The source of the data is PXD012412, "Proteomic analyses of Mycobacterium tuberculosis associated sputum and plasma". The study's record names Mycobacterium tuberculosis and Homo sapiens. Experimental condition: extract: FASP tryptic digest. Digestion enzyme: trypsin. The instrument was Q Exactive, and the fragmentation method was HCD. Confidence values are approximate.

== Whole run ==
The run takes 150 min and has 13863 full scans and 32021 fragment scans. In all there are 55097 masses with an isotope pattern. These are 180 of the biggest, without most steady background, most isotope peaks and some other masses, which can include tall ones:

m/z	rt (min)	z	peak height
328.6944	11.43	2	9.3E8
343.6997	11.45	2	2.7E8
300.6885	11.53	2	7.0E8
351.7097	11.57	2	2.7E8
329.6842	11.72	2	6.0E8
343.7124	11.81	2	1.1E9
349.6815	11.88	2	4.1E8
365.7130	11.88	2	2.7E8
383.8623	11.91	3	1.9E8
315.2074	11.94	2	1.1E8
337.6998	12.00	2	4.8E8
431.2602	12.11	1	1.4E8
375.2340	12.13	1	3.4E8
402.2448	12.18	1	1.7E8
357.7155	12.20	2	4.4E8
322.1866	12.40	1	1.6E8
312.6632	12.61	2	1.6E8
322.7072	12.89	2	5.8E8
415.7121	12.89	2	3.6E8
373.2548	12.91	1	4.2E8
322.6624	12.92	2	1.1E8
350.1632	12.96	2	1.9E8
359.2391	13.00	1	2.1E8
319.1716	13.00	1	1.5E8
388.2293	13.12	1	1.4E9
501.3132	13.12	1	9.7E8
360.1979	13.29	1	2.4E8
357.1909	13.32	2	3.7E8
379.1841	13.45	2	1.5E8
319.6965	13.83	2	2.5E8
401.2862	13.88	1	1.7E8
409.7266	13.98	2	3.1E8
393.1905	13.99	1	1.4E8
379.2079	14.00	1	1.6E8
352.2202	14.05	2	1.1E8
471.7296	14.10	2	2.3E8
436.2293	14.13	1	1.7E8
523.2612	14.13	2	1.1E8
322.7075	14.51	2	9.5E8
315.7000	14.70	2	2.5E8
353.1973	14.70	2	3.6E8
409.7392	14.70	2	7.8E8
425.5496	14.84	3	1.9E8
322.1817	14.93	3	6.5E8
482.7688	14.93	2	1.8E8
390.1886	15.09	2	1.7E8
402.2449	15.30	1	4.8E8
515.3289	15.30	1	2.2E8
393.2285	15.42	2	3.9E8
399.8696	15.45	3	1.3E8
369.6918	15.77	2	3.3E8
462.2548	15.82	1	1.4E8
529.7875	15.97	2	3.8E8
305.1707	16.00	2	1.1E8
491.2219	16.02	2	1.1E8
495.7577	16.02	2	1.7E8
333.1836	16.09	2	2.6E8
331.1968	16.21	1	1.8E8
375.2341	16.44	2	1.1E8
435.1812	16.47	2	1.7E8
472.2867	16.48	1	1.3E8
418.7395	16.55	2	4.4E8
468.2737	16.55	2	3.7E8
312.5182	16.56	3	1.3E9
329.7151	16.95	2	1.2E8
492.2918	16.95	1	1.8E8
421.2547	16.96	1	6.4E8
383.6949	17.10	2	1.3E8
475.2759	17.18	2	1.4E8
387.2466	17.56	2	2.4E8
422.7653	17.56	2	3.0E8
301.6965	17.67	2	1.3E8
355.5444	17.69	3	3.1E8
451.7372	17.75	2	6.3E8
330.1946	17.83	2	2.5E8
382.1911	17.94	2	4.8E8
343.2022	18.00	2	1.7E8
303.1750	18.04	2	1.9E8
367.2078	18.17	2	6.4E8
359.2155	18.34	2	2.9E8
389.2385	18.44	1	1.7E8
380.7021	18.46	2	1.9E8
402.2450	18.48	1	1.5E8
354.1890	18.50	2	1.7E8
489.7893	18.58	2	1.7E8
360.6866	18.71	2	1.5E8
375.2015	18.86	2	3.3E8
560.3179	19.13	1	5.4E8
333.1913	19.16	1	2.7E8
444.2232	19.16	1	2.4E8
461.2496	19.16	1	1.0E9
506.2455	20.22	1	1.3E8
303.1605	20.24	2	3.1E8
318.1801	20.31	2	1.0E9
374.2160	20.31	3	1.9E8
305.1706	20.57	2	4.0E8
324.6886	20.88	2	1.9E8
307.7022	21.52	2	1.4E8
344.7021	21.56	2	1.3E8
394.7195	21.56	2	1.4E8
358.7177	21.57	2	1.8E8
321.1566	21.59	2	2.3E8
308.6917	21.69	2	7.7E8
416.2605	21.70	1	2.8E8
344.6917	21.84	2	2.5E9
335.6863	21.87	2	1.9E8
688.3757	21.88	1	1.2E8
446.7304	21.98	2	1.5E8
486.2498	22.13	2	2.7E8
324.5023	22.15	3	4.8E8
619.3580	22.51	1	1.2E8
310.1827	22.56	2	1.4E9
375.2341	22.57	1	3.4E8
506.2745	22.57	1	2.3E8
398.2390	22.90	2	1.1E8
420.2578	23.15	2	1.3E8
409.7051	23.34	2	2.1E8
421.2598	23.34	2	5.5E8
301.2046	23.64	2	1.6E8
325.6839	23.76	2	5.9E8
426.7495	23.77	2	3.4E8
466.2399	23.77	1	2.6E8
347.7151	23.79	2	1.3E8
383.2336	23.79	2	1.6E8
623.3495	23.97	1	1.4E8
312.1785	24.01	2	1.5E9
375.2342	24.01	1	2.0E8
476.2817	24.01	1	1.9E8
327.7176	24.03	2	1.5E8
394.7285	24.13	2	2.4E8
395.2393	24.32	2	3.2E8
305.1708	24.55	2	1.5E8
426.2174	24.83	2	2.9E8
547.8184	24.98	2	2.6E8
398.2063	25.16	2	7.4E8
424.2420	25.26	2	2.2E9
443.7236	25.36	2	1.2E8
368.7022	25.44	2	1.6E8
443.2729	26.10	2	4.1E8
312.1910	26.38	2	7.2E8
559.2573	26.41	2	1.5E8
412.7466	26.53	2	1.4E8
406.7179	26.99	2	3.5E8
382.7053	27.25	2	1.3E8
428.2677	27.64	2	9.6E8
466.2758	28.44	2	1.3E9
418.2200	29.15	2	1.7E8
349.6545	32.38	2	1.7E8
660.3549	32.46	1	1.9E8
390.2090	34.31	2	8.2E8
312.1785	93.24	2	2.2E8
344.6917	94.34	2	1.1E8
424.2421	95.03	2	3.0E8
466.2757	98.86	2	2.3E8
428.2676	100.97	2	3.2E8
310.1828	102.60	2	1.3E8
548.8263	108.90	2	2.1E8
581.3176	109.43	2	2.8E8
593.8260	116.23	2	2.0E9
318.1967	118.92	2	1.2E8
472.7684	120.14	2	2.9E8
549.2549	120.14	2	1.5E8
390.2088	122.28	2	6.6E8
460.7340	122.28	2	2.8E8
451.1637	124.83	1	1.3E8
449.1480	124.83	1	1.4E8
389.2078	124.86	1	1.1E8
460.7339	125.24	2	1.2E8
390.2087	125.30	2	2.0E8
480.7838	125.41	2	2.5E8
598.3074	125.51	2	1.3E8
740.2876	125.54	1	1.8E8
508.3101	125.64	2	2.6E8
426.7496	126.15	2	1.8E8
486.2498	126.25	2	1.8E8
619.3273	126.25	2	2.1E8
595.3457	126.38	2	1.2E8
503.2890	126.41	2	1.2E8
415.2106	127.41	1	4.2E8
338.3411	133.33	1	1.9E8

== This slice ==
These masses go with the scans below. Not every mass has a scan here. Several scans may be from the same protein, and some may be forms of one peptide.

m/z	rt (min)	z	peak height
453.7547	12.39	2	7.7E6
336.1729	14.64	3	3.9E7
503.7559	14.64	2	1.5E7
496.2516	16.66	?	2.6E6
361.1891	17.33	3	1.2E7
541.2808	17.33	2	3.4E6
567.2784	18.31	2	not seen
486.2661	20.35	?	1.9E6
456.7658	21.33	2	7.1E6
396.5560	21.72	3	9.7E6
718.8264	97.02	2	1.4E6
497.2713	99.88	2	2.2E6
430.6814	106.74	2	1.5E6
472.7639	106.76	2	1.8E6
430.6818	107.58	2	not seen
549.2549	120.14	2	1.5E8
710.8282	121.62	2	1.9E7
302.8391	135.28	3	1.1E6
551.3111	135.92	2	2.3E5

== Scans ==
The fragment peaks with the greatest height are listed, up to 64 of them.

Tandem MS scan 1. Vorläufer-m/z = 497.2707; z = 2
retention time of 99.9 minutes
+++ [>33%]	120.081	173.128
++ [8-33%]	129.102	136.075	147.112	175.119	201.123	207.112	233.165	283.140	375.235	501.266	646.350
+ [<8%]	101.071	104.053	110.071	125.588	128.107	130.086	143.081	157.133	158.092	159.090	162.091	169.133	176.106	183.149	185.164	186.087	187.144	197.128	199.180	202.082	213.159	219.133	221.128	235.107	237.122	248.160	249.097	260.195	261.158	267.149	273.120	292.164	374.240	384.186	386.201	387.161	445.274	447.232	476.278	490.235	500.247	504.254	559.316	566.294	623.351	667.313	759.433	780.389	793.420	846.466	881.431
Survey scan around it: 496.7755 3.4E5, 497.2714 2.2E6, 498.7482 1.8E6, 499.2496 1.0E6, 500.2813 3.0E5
Rank 1: FSISNANIK 0.99
Source protein: Bactericidal permeability-increasing protein (BPI, P17213)
Assigned peaks: immonium F (120.081); y1-H2O (129.102); y1-NH3 (130.086); y1 (147.112); a2 (207.112); b2 (235.107); y2 (260.195); SNA internal (273.120); y3 (374.240); ISNA internal (386.201); SNAN internal (387.161); y4 (445.274); y5 (559.316); y6 (646.350); y7 (759.433); y8 (846.466)

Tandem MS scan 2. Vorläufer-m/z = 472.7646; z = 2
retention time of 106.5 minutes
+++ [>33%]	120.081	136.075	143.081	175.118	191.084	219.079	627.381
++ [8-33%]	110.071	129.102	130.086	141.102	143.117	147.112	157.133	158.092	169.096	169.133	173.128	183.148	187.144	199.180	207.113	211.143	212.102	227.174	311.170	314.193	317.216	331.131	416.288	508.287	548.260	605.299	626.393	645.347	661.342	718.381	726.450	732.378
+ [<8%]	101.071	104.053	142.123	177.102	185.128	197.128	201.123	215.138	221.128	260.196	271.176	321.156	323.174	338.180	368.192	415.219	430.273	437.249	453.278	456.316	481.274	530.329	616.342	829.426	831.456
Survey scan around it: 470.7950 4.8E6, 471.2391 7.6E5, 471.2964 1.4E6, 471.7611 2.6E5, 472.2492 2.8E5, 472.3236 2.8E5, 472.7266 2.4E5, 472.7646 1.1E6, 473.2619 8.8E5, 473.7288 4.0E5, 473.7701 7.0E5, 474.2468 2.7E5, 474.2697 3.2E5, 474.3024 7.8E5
Rank 1: SMVPNVGLK 0.99
Source protein: Bactericidal permeability-increasing protein (BPI, P17213)
Assigned peaks: immonium M (104.053); y1-H2O (129.102); y1-NH3 (130.086); y1 (147.112); a2 (191.084); b2 (219.079); y2 (260.196); VPN internal (311.170); y6^2 (314.193); y3 (317.216); PNVG internal (368.192); y4 (416.288); PNVGL internal (481.274); y5 (530.329); y6 (627.381); y7 (726.450)

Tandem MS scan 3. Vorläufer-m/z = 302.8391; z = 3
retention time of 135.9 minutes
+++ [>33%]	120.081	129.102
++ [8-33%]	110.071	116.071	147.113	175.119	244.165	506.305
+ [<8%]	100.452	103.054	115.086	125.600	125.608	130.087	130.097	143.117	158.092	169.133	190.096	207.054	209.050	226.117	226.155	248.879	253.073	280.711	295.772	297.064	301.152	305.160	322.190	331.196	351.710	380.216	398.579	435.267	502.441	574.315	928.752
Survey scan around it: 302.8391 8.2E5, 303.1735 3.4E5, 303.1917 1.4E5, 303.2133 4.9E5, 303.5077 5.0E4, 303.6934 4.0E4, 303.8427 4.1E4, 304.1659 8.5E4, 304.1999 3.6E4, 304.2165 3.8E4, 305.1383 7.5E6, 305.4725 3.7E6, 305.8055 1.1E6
Rank 1: FGKDKSPK 0.99
Source protein: Lactotransferrin (LTF, P02788)
Assigned peaks: immonium F (120.081); y1-H2O (129.102); y1-NH3 (130.087); y1 (147.113); b3-H2O^2 (158.092); y2-H2O (226.155); y2 (244.165); GKD internal (301.152); y3 (331.196); y6^2 (351.710); y7^2 (380.216); y5 (574.315)

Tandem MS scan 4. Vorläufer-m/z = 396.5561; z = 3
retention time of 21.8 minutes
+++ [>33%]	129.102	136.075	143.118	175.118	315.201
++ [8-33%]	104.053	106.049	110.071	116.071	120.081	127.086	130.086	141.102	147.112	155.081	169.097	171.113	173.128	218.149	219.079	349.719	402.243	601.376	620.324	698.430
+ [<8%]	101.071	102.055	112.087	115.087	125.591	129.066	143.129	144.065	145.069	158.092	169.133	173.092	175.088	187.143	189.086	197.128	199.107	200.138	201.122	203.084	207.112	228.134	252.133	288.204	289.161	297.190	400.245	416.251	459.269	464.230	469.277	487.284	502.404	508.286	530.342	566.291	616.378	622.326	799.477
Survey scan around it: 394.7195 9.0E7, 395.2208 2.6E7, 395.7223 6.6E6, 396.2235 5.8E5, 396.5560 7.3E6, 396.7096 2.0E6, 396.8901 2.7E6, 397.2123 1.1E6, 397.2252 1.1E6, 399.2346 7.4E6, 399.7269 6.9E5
Rank 1: GLM[Oxidation]ATPAKLNR 0.99
Source protein: Myeloperoxidase (MPO, P05164) (or a close relative)
Assigned peaks: immonium M (104.053); immonium R-NH3 (112.087); a2 (143.118); y1-NH3 (158.092); b2 (171.113); y1 (175.118); y2 (289.161); PAK internal (297.190); y6^2 (349.719); y7^2 (400.245); y3 (402.243); y4 (530.342); y5 (601.376); y6 (698.430); y7 (799.477)

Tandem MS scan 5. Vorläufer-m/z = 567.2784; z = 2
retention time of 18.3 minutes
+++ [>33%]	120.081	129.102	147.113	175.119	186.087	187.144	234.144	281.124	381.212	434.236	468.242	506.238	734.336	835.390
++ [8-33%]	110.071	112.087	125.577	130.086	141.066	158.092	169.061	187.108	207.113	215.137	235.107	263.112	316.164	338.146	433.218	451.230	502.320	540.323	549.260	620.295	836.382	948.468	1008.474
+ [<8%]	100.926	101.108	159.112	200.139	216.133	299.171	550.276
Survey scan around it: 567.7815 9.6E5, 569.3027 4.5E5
Rank 1: ANITNADSATR 0.99
Source protein: Stomatin (STOM, P27105)
Assigned peaks: immonium R-NH3 (112.087); a2 (158.092); b2-NH3 (169.061); y1 (175.119); b2 (186.087); b3 (299.171); y4 (434.236); y5 (549.260); y6 (620.295); y7 (734.336); y8 (835.390); y9 (948.468)

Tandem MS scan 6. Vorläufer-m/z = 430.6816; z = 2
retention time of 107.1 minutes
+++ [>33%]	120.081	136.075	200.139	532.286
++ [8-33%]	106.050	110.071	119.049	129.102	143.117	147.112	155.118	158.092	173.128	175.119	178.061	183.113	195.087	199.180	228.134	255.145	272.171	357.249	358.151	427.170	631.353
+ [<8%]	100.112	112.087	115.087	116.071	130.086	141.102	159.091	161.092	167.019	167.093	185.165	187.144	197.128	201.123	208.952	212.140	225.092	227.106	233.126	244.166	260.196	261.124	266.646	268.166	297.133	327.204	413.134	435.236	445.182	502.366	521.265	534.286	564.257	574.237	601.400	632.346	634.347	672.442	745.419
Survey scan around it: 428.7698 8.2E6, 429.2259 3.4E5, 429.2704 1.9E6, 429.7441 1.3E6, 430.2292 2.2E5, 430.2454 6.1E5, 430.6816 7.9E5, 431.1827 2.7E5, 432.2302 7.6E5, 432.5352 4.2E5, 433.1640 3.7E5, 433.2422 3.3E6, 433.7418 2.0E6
Rank 1: unidentified

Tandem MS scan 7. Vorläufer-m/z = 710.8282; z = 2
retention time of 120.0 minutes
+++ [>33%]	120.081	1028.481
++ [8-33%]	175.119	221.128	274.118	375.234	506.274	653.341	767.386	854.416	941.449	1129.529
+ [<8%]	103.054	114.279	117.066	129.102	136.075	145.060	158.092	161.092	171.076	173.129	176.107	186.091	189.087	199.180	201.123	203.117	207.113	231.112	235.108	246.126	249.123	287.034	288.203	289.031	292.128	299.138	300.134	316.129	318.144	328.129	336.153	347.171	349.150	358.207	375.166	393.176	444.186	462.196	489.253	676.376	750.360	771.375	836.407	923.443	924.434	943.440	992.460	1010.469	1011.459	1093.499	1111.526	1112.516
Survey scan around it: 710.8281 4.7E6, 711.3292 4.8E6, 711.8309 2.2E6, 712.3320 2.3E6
Rank 1: GSFTSSSNFMSIR 0.99
Source protein: Scavenger receptor cysteine-rich domain-containing protein DMBT1 (DMBT1, Q9UGM3)
Assigned peaks: a2 (117.066); immonium F (120.081); b2 (145.060); y1-NH3 (158.092); TS-CO internal (161.092); TS-H2O internal (171.076); SI-CO internal (173.129); y1 (175.119); TS internal (189.087); SI internal (201.123); SF-CO internal (207.113); FT-CO internal (221.128); FT-H2O internal (231.112); SF internal (235.108); FT internal (249.123); b3-H2O (274.118); y2 (288.203); b3 (292.128); SFT-H2O internal (318.144); SFT internal (336.153); SNF internal (349.150); y3-NH3 (358.207); b4-H2O (375.166); y3 (375.234); b4 (393.176); b5-H2O (462.196); y4-NH3 (489.253); y4 (506.274); y5 (653.341); y6-NH3 (750.360); y6 (767.386); y7-H2O (836.407); y7 (854.416); y8-H2O (923.443); y8 (941.449); y9-H2O (1010.469); y9-NH3 (1011.459); y9 (1028.481); y10-H2O (1111.526); y10 (1129.529)

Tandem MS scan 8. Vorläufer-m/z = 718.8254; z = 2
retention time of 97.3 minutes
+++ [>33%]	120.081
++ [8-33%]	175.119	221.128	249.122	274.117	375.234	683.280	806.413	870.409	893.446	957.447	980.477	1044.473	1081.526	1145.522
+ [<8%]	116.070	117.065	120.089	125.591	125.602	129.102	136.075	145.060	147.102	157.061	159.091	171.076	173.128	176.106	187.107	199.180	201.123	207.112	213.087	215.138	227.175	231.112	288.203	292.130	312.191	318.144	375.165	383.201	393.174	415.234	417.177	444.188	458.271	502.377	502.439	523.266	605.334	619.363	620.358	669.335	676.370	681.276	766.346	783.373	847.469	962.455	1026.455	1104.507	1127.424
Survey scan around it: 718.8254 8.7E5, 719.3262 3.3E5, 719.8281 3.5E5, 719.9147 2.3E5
Relative to scan 7, this peptide measures about 15.99 Da heavier. Shared peaks include scan 7's b2, b3, b4, y1, y2 and y3. Shifted by that mass: that scan's y5 to 669.335, y6 to 783.373, y7 to 870.409, y8 to 957.447, y9 to 1044.473.
Rank 1: GSFTSSSNFM[Oxidation]SIR 0.99
Source protein: Scavenger receptor cysteine-rich domain-containing protein DMBT1 (DMBT1, Q9UGM3)
Assigned peaks: a2 (117.065); immonium F (120.081); b2 (145.060); SI-CO internal (173.128); y1 (175.119); SI internal (201.123); FT-CO internal (221.128); FT-H2O internal (231.112); FT internal (249.122); b3-H2O (274.117); y2 (288.203); b3 (292.130); b4-H2O (375.165); y3 (375.234); b4 (393.174); y4-CH4SO (458.271); y5 (669.335); y6-NH3 (766.346); y6 (783.373); y7-CH4SO (806.413); y7 (870.409); y8-CH4SO (893.446); y8 (957.447); y9-CH4SO (980.477); y9-H2O (1026.455); y9 (1044.473); y10-CH4SO (1081.526); y10 (1145.522)

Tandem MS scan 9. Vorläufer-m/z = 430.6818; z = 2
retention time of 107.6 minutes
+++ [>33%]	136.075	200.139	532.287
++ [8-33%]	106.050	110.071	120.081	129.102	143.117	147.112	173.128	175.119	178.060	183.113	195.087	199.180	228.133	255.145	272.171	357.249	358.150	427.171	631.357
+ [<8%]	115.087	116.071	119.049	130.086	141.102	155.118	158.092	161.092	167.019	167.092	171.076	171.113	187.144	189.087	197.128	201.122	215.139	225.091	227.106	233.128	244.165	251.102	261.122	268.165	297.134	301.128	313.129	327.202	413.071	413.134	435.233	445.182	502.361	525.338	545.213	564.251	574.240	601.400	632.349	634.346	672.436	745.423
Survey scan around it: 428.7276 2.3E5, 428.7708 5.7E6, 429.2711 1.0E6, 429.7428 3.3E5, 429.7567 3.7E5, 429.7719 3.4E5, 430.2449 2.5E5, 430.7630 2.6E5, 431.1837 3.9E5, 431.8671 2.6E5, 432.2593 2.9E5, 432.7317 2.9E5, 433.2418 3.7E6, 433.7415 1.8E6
Rank 1: GHYSFYS 0.90
Source protein: Bactericidal permeability-increasing protein (BPI, P17213)
Assigned peaks: y1 (106.050); immonium H (110.071); immonium F (120.081); immonium Y (136.075); a2 (167.092); b2 (195.087); y2-H2O (251.102); b3 (358.150); b4-H2O (427.171); b4 (445.182); b5-H2O (574.240)

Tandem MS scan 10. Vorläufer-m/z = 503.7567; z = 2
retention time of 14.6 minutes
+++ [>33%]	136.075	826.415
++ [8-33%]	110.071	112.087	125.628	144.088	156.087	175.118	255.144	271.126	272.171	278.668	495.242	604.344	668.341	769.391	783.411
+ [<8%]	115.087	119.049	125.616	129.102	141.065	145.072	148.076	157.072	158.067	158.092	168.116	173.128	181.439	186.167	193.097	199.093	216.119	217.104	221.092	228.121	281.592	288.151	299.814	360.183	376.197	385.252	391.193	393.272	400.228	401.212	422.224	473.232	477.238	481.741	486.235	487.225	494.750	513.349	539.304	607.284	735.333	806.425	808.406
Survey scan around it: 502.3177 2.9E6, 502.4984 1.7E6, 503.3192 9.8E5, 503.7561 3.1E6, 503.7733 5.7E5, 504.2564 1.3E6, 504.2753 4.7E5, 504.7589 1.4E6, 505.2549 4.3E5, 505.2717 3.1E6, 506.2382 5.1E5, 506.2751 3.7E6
Rank 1: YGTERQPR 0.99
Source protein: Lactotransferrin (LTF, P02788)
Assigned peaks: immonium R-NH3 (112.087); immonium Y (136.075); y1-NH3 (158.092); y1 (175.118); a2 (193.097); b2 (221.092); y2-NH3 (255.144); y2 (272.171); y4^2 (278.668); y3 (400.228); y7^2 (422.224); p-H2O^2 (494.750); p-NH3^2 (495.242); y4-NH3 (539.304); b5 (607.284); y5-NH3 (668.341); b6 (735.333); y6-NH3 (769.391); y7-NH3 (826.415)

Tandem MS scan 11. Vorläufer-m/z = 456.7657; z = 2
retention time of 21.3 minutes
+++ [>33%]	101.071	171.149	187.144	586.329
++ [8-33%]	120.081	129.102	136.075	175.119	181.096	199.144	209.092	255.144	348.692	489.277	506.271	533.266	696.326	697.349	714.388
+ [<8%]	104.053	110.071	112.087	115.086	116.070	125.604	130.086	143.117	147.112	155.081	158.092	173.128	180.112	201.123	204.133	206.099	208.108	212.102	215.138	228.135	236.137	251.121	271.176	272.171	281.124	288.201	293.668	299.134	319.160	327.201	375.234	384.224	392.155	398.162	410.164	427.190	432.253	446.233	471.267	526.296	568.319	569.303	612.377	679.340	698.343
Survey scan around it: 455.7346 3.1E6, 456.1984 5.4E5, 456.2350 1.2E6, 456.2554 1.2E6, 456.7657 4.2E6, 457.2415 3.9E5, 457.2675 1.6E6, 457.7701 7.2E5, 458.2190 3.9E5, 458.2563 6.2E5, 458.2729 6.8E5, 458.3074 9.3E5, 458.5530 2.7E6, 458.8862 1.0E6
Rank 1: VVQPGGSLR 0.99
Source protein: Immunoglobulin heavy variable 3-43D (IGHV3-43D, P0DP04) (or a close relative)
Assigned peaks: immonium Q (101.071); immonium R-NH3 (112.087); PG internal (155.081); y1-NH3 (158.092); a2 (171.149); SL-CO internal (173.128); y1 (175.119); b2 (199.144); SL internal (201.123); PGG internal (212.102); VQ internal (228.135); y5-H2O^2 (236.137); y2-NH3 (271.176); y2 (288.201); y6^2 (293.668); PGGS internal (299.134); b3 (327.201); y7-H2O^2 (348.692); y3 (375.234); y4 (432.253); y5-H2O (471.267); y5 (489.277); y6-H2O (568.319); y6-NH3 (569.303); y6 (586.329); y7 (714.388)

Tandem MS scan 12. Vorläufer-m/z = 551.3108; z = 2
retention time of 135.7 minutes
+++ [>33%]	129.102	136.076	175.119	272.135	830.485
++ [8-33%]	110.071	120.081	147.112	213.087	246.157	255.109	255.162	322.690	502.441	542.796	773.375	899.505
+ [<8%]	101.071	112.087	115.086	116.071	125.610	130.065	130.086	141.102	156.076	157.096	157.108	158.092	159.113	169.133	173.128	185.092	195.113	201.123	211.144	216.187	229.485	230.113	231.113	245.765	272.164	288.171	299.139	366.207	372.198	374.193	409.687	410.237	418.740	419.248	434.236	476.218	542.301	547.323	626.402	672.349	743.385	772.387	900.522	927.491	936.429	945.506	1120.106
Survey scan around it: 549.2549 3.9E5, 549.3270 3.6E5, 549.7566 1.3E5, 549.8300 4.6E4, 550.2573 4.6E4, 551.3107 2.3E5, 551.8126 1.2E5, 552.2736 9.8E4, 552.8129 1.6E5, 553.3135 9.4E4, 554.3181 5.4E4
Rank 1: RN[Deamidated]GFPVALAR 0.99
Source protein: Myeloperoxidase (MPO, P05164)
Assigned peaks: immonium R-NH3 (112.087); immonium F (120.081); y1-H2O (157.108); y1-NH3 (158.092); y1 (175.119); y2 (246.157); b2-NH3 (255.109); b2 (272.135); b7^2 (372.198); b4 (476.218); p-H2O^2 (542.301); p-NH3^2 (542.796); y6 (626.402); b6 (672.349); b7 (743.385); y8 (830.485); a9 (899.505); b9 (927.491); y9 (945.506)

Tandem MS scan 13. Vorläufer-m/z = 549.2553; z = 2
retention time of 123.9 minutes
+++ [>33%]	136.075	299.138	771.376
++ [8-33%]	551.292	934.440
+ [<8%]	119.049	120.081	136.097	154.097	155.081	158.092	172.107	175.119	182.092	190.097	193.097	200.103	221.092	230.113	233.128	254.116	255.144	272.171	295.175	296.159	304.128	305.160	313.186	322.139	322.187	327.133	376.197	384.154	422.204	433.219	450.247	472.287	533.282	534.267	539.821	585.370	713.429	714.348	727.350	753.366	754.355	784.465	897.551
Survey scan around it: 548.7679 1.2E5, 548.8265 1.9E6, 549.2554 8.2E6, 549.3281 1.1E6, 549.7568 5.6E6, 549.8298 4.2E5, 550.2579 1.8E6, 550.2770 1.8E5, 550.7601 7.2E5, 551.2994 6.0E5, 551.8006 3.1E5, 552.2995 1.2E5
Rank 1: YYGYTGAFR 0.99
Source protein: Lactotransferrin (LTF, P02788) (or a close relative)
Assigned peaks: immonium F (120.081); immonium Y (136.075); y1-NH3 (158.092); y1 (175.119); YG-CO internal (193.097); YG internal (221.092); TGA internal (230.113); a2 (299.138); GYT-H2O internal (304.128); y2-NH3 (305.160); GYT internal (322.139); y2 (322.187); b2 (327.133); y3-NH3 (376.197); b3 (384.154); y4-NH3 (433.219); y4 (450.247); y5-H2O (533.282); y5-NH3 (534.267); y5 (551.292); y7-H2O (753.366); y7-NH3 (754.355); y7 (771.376); y8 (934.440)

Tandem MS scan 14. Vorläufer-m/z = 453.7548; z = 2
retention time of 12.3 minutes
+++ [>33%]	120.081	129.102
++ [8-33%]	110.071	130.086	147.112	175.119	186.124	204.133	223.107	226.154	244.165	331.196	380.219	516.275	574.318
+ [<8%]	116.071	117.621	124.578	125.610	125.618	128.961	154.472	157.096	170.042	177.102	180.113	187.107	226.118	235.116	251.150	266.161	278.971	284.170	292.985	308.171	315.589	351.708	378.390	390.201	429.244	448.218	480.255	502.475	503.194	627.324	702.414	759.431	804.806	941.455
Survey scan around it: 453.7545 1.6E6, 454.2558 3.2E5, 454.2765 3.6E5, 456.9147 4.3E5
The same neutral mass as scan 3, in a different charge state, but 124 min earlier. The peaks in common include that scan's y1, y2, y3, y5, y6^2 and y7^2.
Rank 1: FGKDKSPK 0.99
Source protein: Lactotransferrin (LTF, P02788)
Assigned peaks: immonium F (120.081); y1-H2O (129.102); y1-NH3 (130.086); y1 (147.112); a2 (177.102); GK internal (186.124); y2-H2O (226.154); y2 (244.165); y3 (331.196); y6^2 (351.708); y7^2 (380.219); GKDK internal (429.244); b4 (448.218); y5 (574.318); y6 (702.414); y7 (759.431)

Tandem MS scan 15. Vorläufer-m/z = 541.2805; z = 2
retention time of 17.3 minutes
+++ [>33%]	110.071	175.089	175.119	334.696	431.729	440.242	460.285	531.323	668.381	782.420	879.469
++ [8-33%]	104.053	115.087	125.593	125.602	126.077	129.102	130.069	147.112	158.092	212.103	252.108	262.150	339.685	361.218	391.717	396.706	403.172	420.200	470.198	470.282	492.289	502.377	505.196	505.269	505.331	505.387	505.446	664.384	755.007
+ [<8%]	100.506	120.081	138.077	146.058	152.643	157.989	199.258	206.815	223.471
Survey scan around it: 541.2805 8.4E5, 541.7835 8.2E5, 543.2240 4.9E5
Rank 1: MAPNHAVVSR 0.99
Source protein: Lactotransferrin (LTF, P02788)
Assigned peaks: immonium M (104.053); immonium H (110.071); y1-NH3 (158.092); a2 (175.089); y1 (175.119); PN internal (212.103); NH internal (252.108); y2 (262.150); y6^2 (334.696); y3 (361.218); y7^2 (391.717); APNH internal (420.200); y8-NH3^2 (431.729); y8^2 (440.242); y4 (460.285); y5 (531.323); y6 (668.381); y7 (782.420); y8 (879.469)

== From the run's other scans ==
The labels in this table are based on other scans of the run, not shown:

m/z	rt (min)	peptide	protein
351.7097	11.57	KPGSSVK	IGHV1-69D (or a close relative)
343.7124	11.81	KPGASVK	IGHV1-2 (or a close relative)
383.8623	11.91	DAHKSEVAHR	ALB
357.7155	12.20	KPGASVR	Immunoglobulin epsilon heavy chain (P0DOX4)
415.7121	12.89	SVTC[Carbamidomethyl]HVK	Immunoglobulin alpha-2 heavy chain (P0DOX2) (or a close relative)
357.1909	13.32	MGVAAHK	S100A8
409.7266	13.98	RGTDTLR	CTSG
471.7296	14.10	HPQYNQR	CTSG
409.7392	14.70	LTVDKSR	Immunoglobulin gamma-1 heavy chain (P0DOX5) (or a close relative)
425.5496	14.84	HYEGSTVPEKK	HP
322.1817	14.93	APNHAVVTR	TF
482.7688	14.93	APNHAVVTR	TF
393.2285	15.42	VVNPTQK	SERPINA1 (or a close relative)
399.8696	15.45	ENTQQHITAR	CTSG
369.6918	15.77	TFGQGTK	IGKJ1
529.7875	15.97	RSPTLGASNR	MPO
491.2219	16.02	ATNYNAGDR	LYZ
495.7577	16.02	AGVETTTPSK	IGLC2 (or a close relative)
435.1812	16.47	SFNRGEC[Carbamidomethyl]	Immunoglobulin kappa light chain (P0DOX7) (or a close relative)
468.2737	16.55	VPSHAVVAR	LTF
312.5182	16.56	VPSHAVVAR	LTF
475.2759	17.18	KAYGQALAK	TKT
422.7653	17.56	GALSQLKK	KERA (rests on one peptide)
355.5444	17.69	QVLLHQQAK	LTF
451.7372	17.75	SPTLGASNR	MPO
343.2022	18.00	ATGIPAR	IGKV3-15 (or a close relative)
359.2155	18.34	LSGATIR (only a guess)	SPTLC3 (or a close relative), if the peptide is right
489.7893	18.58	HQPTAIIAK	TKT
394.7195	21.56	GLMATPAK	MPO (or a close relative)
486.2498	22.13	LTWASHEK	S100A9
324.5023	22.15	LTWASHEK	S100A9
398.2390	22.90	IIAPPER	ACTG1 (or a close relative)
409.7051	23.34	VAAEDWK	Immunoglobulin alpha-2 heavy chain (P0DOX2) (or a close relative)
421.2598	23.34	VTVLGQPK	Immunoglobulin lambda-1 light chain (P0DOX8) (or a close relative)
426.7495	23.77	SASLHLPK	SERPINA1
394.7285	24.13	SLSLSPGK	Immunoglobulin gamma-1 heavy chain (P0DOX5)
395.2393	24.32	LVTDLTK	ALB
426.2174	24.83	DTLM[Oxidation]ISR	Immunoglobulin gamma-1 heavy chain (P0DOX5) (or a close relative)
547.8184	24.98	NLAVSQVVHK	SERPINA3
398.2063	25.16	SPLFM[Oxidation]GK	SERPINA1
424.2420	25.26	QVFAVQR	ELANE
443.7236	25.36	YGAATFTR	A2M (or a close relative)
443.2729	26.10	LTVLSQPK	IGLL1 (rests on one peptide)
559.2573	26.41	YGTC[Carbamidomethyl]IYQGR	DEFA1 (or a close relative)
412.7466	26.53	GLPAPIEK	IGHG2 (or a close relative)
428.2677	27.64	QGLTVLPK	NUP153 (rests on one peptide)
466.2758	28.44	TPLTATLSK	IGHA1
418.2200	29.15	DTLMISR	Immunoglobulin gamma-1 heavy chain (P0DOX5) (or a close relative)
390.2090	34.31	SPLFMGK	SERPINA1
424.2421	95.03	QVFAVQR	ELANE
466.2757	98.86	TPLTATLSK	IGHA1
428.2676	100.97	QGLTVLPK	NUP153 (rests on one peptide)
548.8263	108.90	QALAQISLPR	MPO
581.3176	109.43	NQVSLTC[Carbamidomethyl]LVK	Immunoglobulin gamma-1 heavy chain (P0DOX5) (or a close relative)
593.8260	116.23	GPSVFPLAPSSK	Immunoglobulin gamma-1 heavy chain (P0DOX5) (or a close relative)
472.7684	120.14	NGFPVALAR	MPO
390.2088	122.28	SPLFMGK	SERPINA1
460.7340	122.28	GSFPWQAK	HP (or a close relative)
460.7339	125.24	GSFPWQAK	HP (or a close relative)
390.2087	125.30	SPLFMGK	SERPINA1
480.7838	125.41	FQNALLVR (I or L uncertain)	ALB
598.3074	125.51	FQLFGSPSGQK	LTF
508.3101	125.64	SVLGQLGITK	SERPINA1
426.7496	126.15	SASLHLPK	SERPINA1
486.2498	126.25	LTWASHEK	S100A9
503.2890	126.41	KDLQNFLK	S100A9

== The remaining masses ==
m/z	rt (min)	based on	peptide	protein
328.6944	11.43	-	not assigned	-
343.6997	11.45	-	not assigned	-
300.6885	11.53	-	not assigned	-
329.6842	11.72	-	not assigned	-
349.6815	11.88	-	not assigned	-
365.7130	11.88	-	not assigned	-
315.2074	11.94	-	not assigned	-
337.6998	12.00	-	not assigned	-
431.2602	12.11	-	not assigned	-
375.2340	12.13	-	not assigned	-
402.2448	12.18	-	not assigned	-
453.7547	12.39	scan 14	FGKDKSPK	LTF
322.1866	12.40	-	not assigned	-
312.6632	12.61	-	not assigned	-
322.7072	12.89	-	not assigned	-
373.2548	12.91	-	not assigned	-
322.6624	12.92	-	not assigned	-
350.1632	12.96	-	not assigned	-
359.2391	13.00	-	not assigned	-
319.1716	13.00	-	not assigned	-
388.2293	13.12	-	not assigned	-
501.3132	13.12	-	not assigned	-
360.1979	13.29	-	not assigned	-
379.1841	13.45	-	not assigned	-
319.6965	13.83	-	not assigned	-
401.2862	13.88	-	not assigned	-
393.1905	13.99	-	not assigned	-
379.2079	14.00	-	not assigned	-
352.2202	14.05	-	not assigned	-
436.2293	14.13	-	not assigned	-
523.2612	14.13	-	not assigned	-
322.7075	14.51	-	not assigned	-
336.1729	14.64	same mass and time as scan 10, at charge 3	YGTERQPR	LTF
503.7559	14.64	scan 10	YGTERQPR	LTF
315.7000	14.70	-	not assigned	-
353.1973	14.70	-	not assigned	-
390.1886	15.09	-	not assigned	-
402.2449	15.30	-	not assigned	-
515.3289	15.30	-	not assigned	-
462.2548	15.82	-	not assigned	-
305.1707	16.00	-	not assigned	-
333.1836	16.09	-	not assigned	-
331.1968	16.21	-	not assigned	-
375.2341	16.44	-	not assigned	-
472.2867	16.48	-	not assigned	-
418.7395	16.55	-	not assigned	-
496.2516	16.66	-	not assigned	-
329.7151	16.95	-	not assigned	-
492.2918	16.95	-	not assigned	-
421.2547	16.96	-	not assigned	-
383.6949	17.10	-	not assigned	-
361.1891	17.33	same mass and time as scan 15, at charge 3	MAPNHAVVSR	LTF
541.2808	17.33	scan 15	MAPNHAVVSR	LTF
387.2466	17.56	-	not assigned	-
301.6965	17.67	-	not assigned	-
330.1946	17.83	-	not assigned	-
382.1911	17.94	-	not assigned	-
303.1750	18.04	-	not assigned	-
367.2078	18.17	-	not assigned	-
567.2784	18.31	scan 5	ANITNADSATR	STOM
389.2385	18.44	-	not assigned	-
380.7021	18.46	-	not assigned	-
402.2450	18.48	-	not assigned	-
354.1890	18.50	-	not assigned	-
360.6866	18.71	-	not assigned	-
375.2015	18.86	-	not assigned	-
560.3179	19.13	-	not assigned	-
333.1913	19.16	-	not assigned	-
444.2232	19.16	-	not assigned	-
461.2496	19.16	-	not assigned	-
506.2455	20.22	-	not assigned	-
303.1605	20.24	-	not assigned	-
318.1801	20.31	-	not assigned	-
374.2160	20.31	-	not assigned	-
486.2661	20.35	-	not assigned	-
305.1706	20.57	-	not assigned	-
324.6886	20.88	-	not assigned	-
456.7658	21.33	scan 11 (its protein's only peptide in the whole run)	VVQPGGSLR	IGHV3-43D (or a close relative) (rests on one peptide)
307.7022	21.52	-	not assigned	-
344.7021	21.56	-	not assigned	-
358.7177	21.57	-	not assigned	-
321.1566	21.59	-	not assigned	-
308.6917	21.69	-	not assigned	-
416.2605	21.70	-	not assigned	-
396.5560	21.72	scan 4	GLM[Oxidation]ATPAKLNR	MPO (or a close relative)
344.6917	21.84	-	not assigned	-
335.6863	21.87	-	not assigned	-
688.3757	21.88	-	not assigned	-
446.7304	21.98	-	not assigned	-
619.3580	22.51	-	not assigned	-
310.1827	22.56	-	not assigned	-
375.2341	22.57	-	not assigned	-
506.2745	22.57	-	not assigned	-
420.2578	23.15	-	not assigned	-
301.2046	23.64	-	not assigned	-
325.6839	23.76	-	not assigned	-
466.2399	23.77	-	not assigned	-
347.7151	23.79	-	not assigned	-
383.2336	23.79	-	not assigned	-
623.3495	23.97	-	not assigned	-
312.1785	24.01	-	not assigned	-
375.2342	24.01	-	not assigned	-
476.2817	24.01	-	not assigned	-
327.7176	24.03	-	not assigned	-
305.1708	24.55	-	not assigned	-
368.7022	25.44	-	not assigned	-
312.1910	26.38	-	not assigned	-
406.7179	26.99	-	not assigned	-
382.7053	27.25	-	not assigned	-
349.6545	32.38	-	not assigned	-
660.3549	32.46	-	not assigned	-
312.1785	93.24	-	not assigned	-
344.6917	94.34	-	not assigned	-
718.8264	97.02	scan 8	GSFTSSSNFM[Oxidation]SIR	DMBT1
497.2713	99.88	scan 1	FSISNANIK	BPI
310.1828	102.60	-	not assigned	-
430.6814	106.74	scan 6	not assigned	-
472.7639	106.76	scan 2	SMVPNVGLK	BPI
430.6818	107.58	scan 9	GHYSFYS	BPI
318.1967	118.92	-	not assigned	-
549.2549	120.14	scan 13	YYGYTGAFR	LTF (or a close relative)
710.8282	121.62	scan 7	GSFTSSSNFMSIR	DMBT1
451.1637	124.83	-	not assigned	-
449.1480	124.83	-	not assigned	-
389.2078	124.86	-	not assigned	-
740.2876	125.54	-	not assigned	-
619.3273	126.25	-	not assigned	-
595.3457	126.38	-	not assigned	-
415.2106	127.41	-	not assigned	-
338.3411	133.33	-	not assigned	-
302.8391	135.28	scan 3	FGKDKSPK	LTF
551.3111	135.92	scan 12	RN[Deamidated]GFPVALAR	MPO

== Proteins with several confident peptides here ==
- Scans 1, 2 and 9: 3 peptides of Bactericidal permeability-increasing protein (BPI, P17213). These scans cover residues 80-86 and 100-117 of its 487 residues.
- Scans 3, 10, 13, 14 and 15: 4 peptides of Lactotransferrin (LTF, P02788). These scans cover residues 101-108, 297-304, 544-552 and 612-621 of its 710 residues. 1 of the peptides could also come from a close relative.
- Scans 4 and 12: 2 peptides of Myeloperoxidase (MPO, P05164). These scans cover residues 219-228 and 549-559 of its 745 residues. 1 of the peptides could also come from a close relative.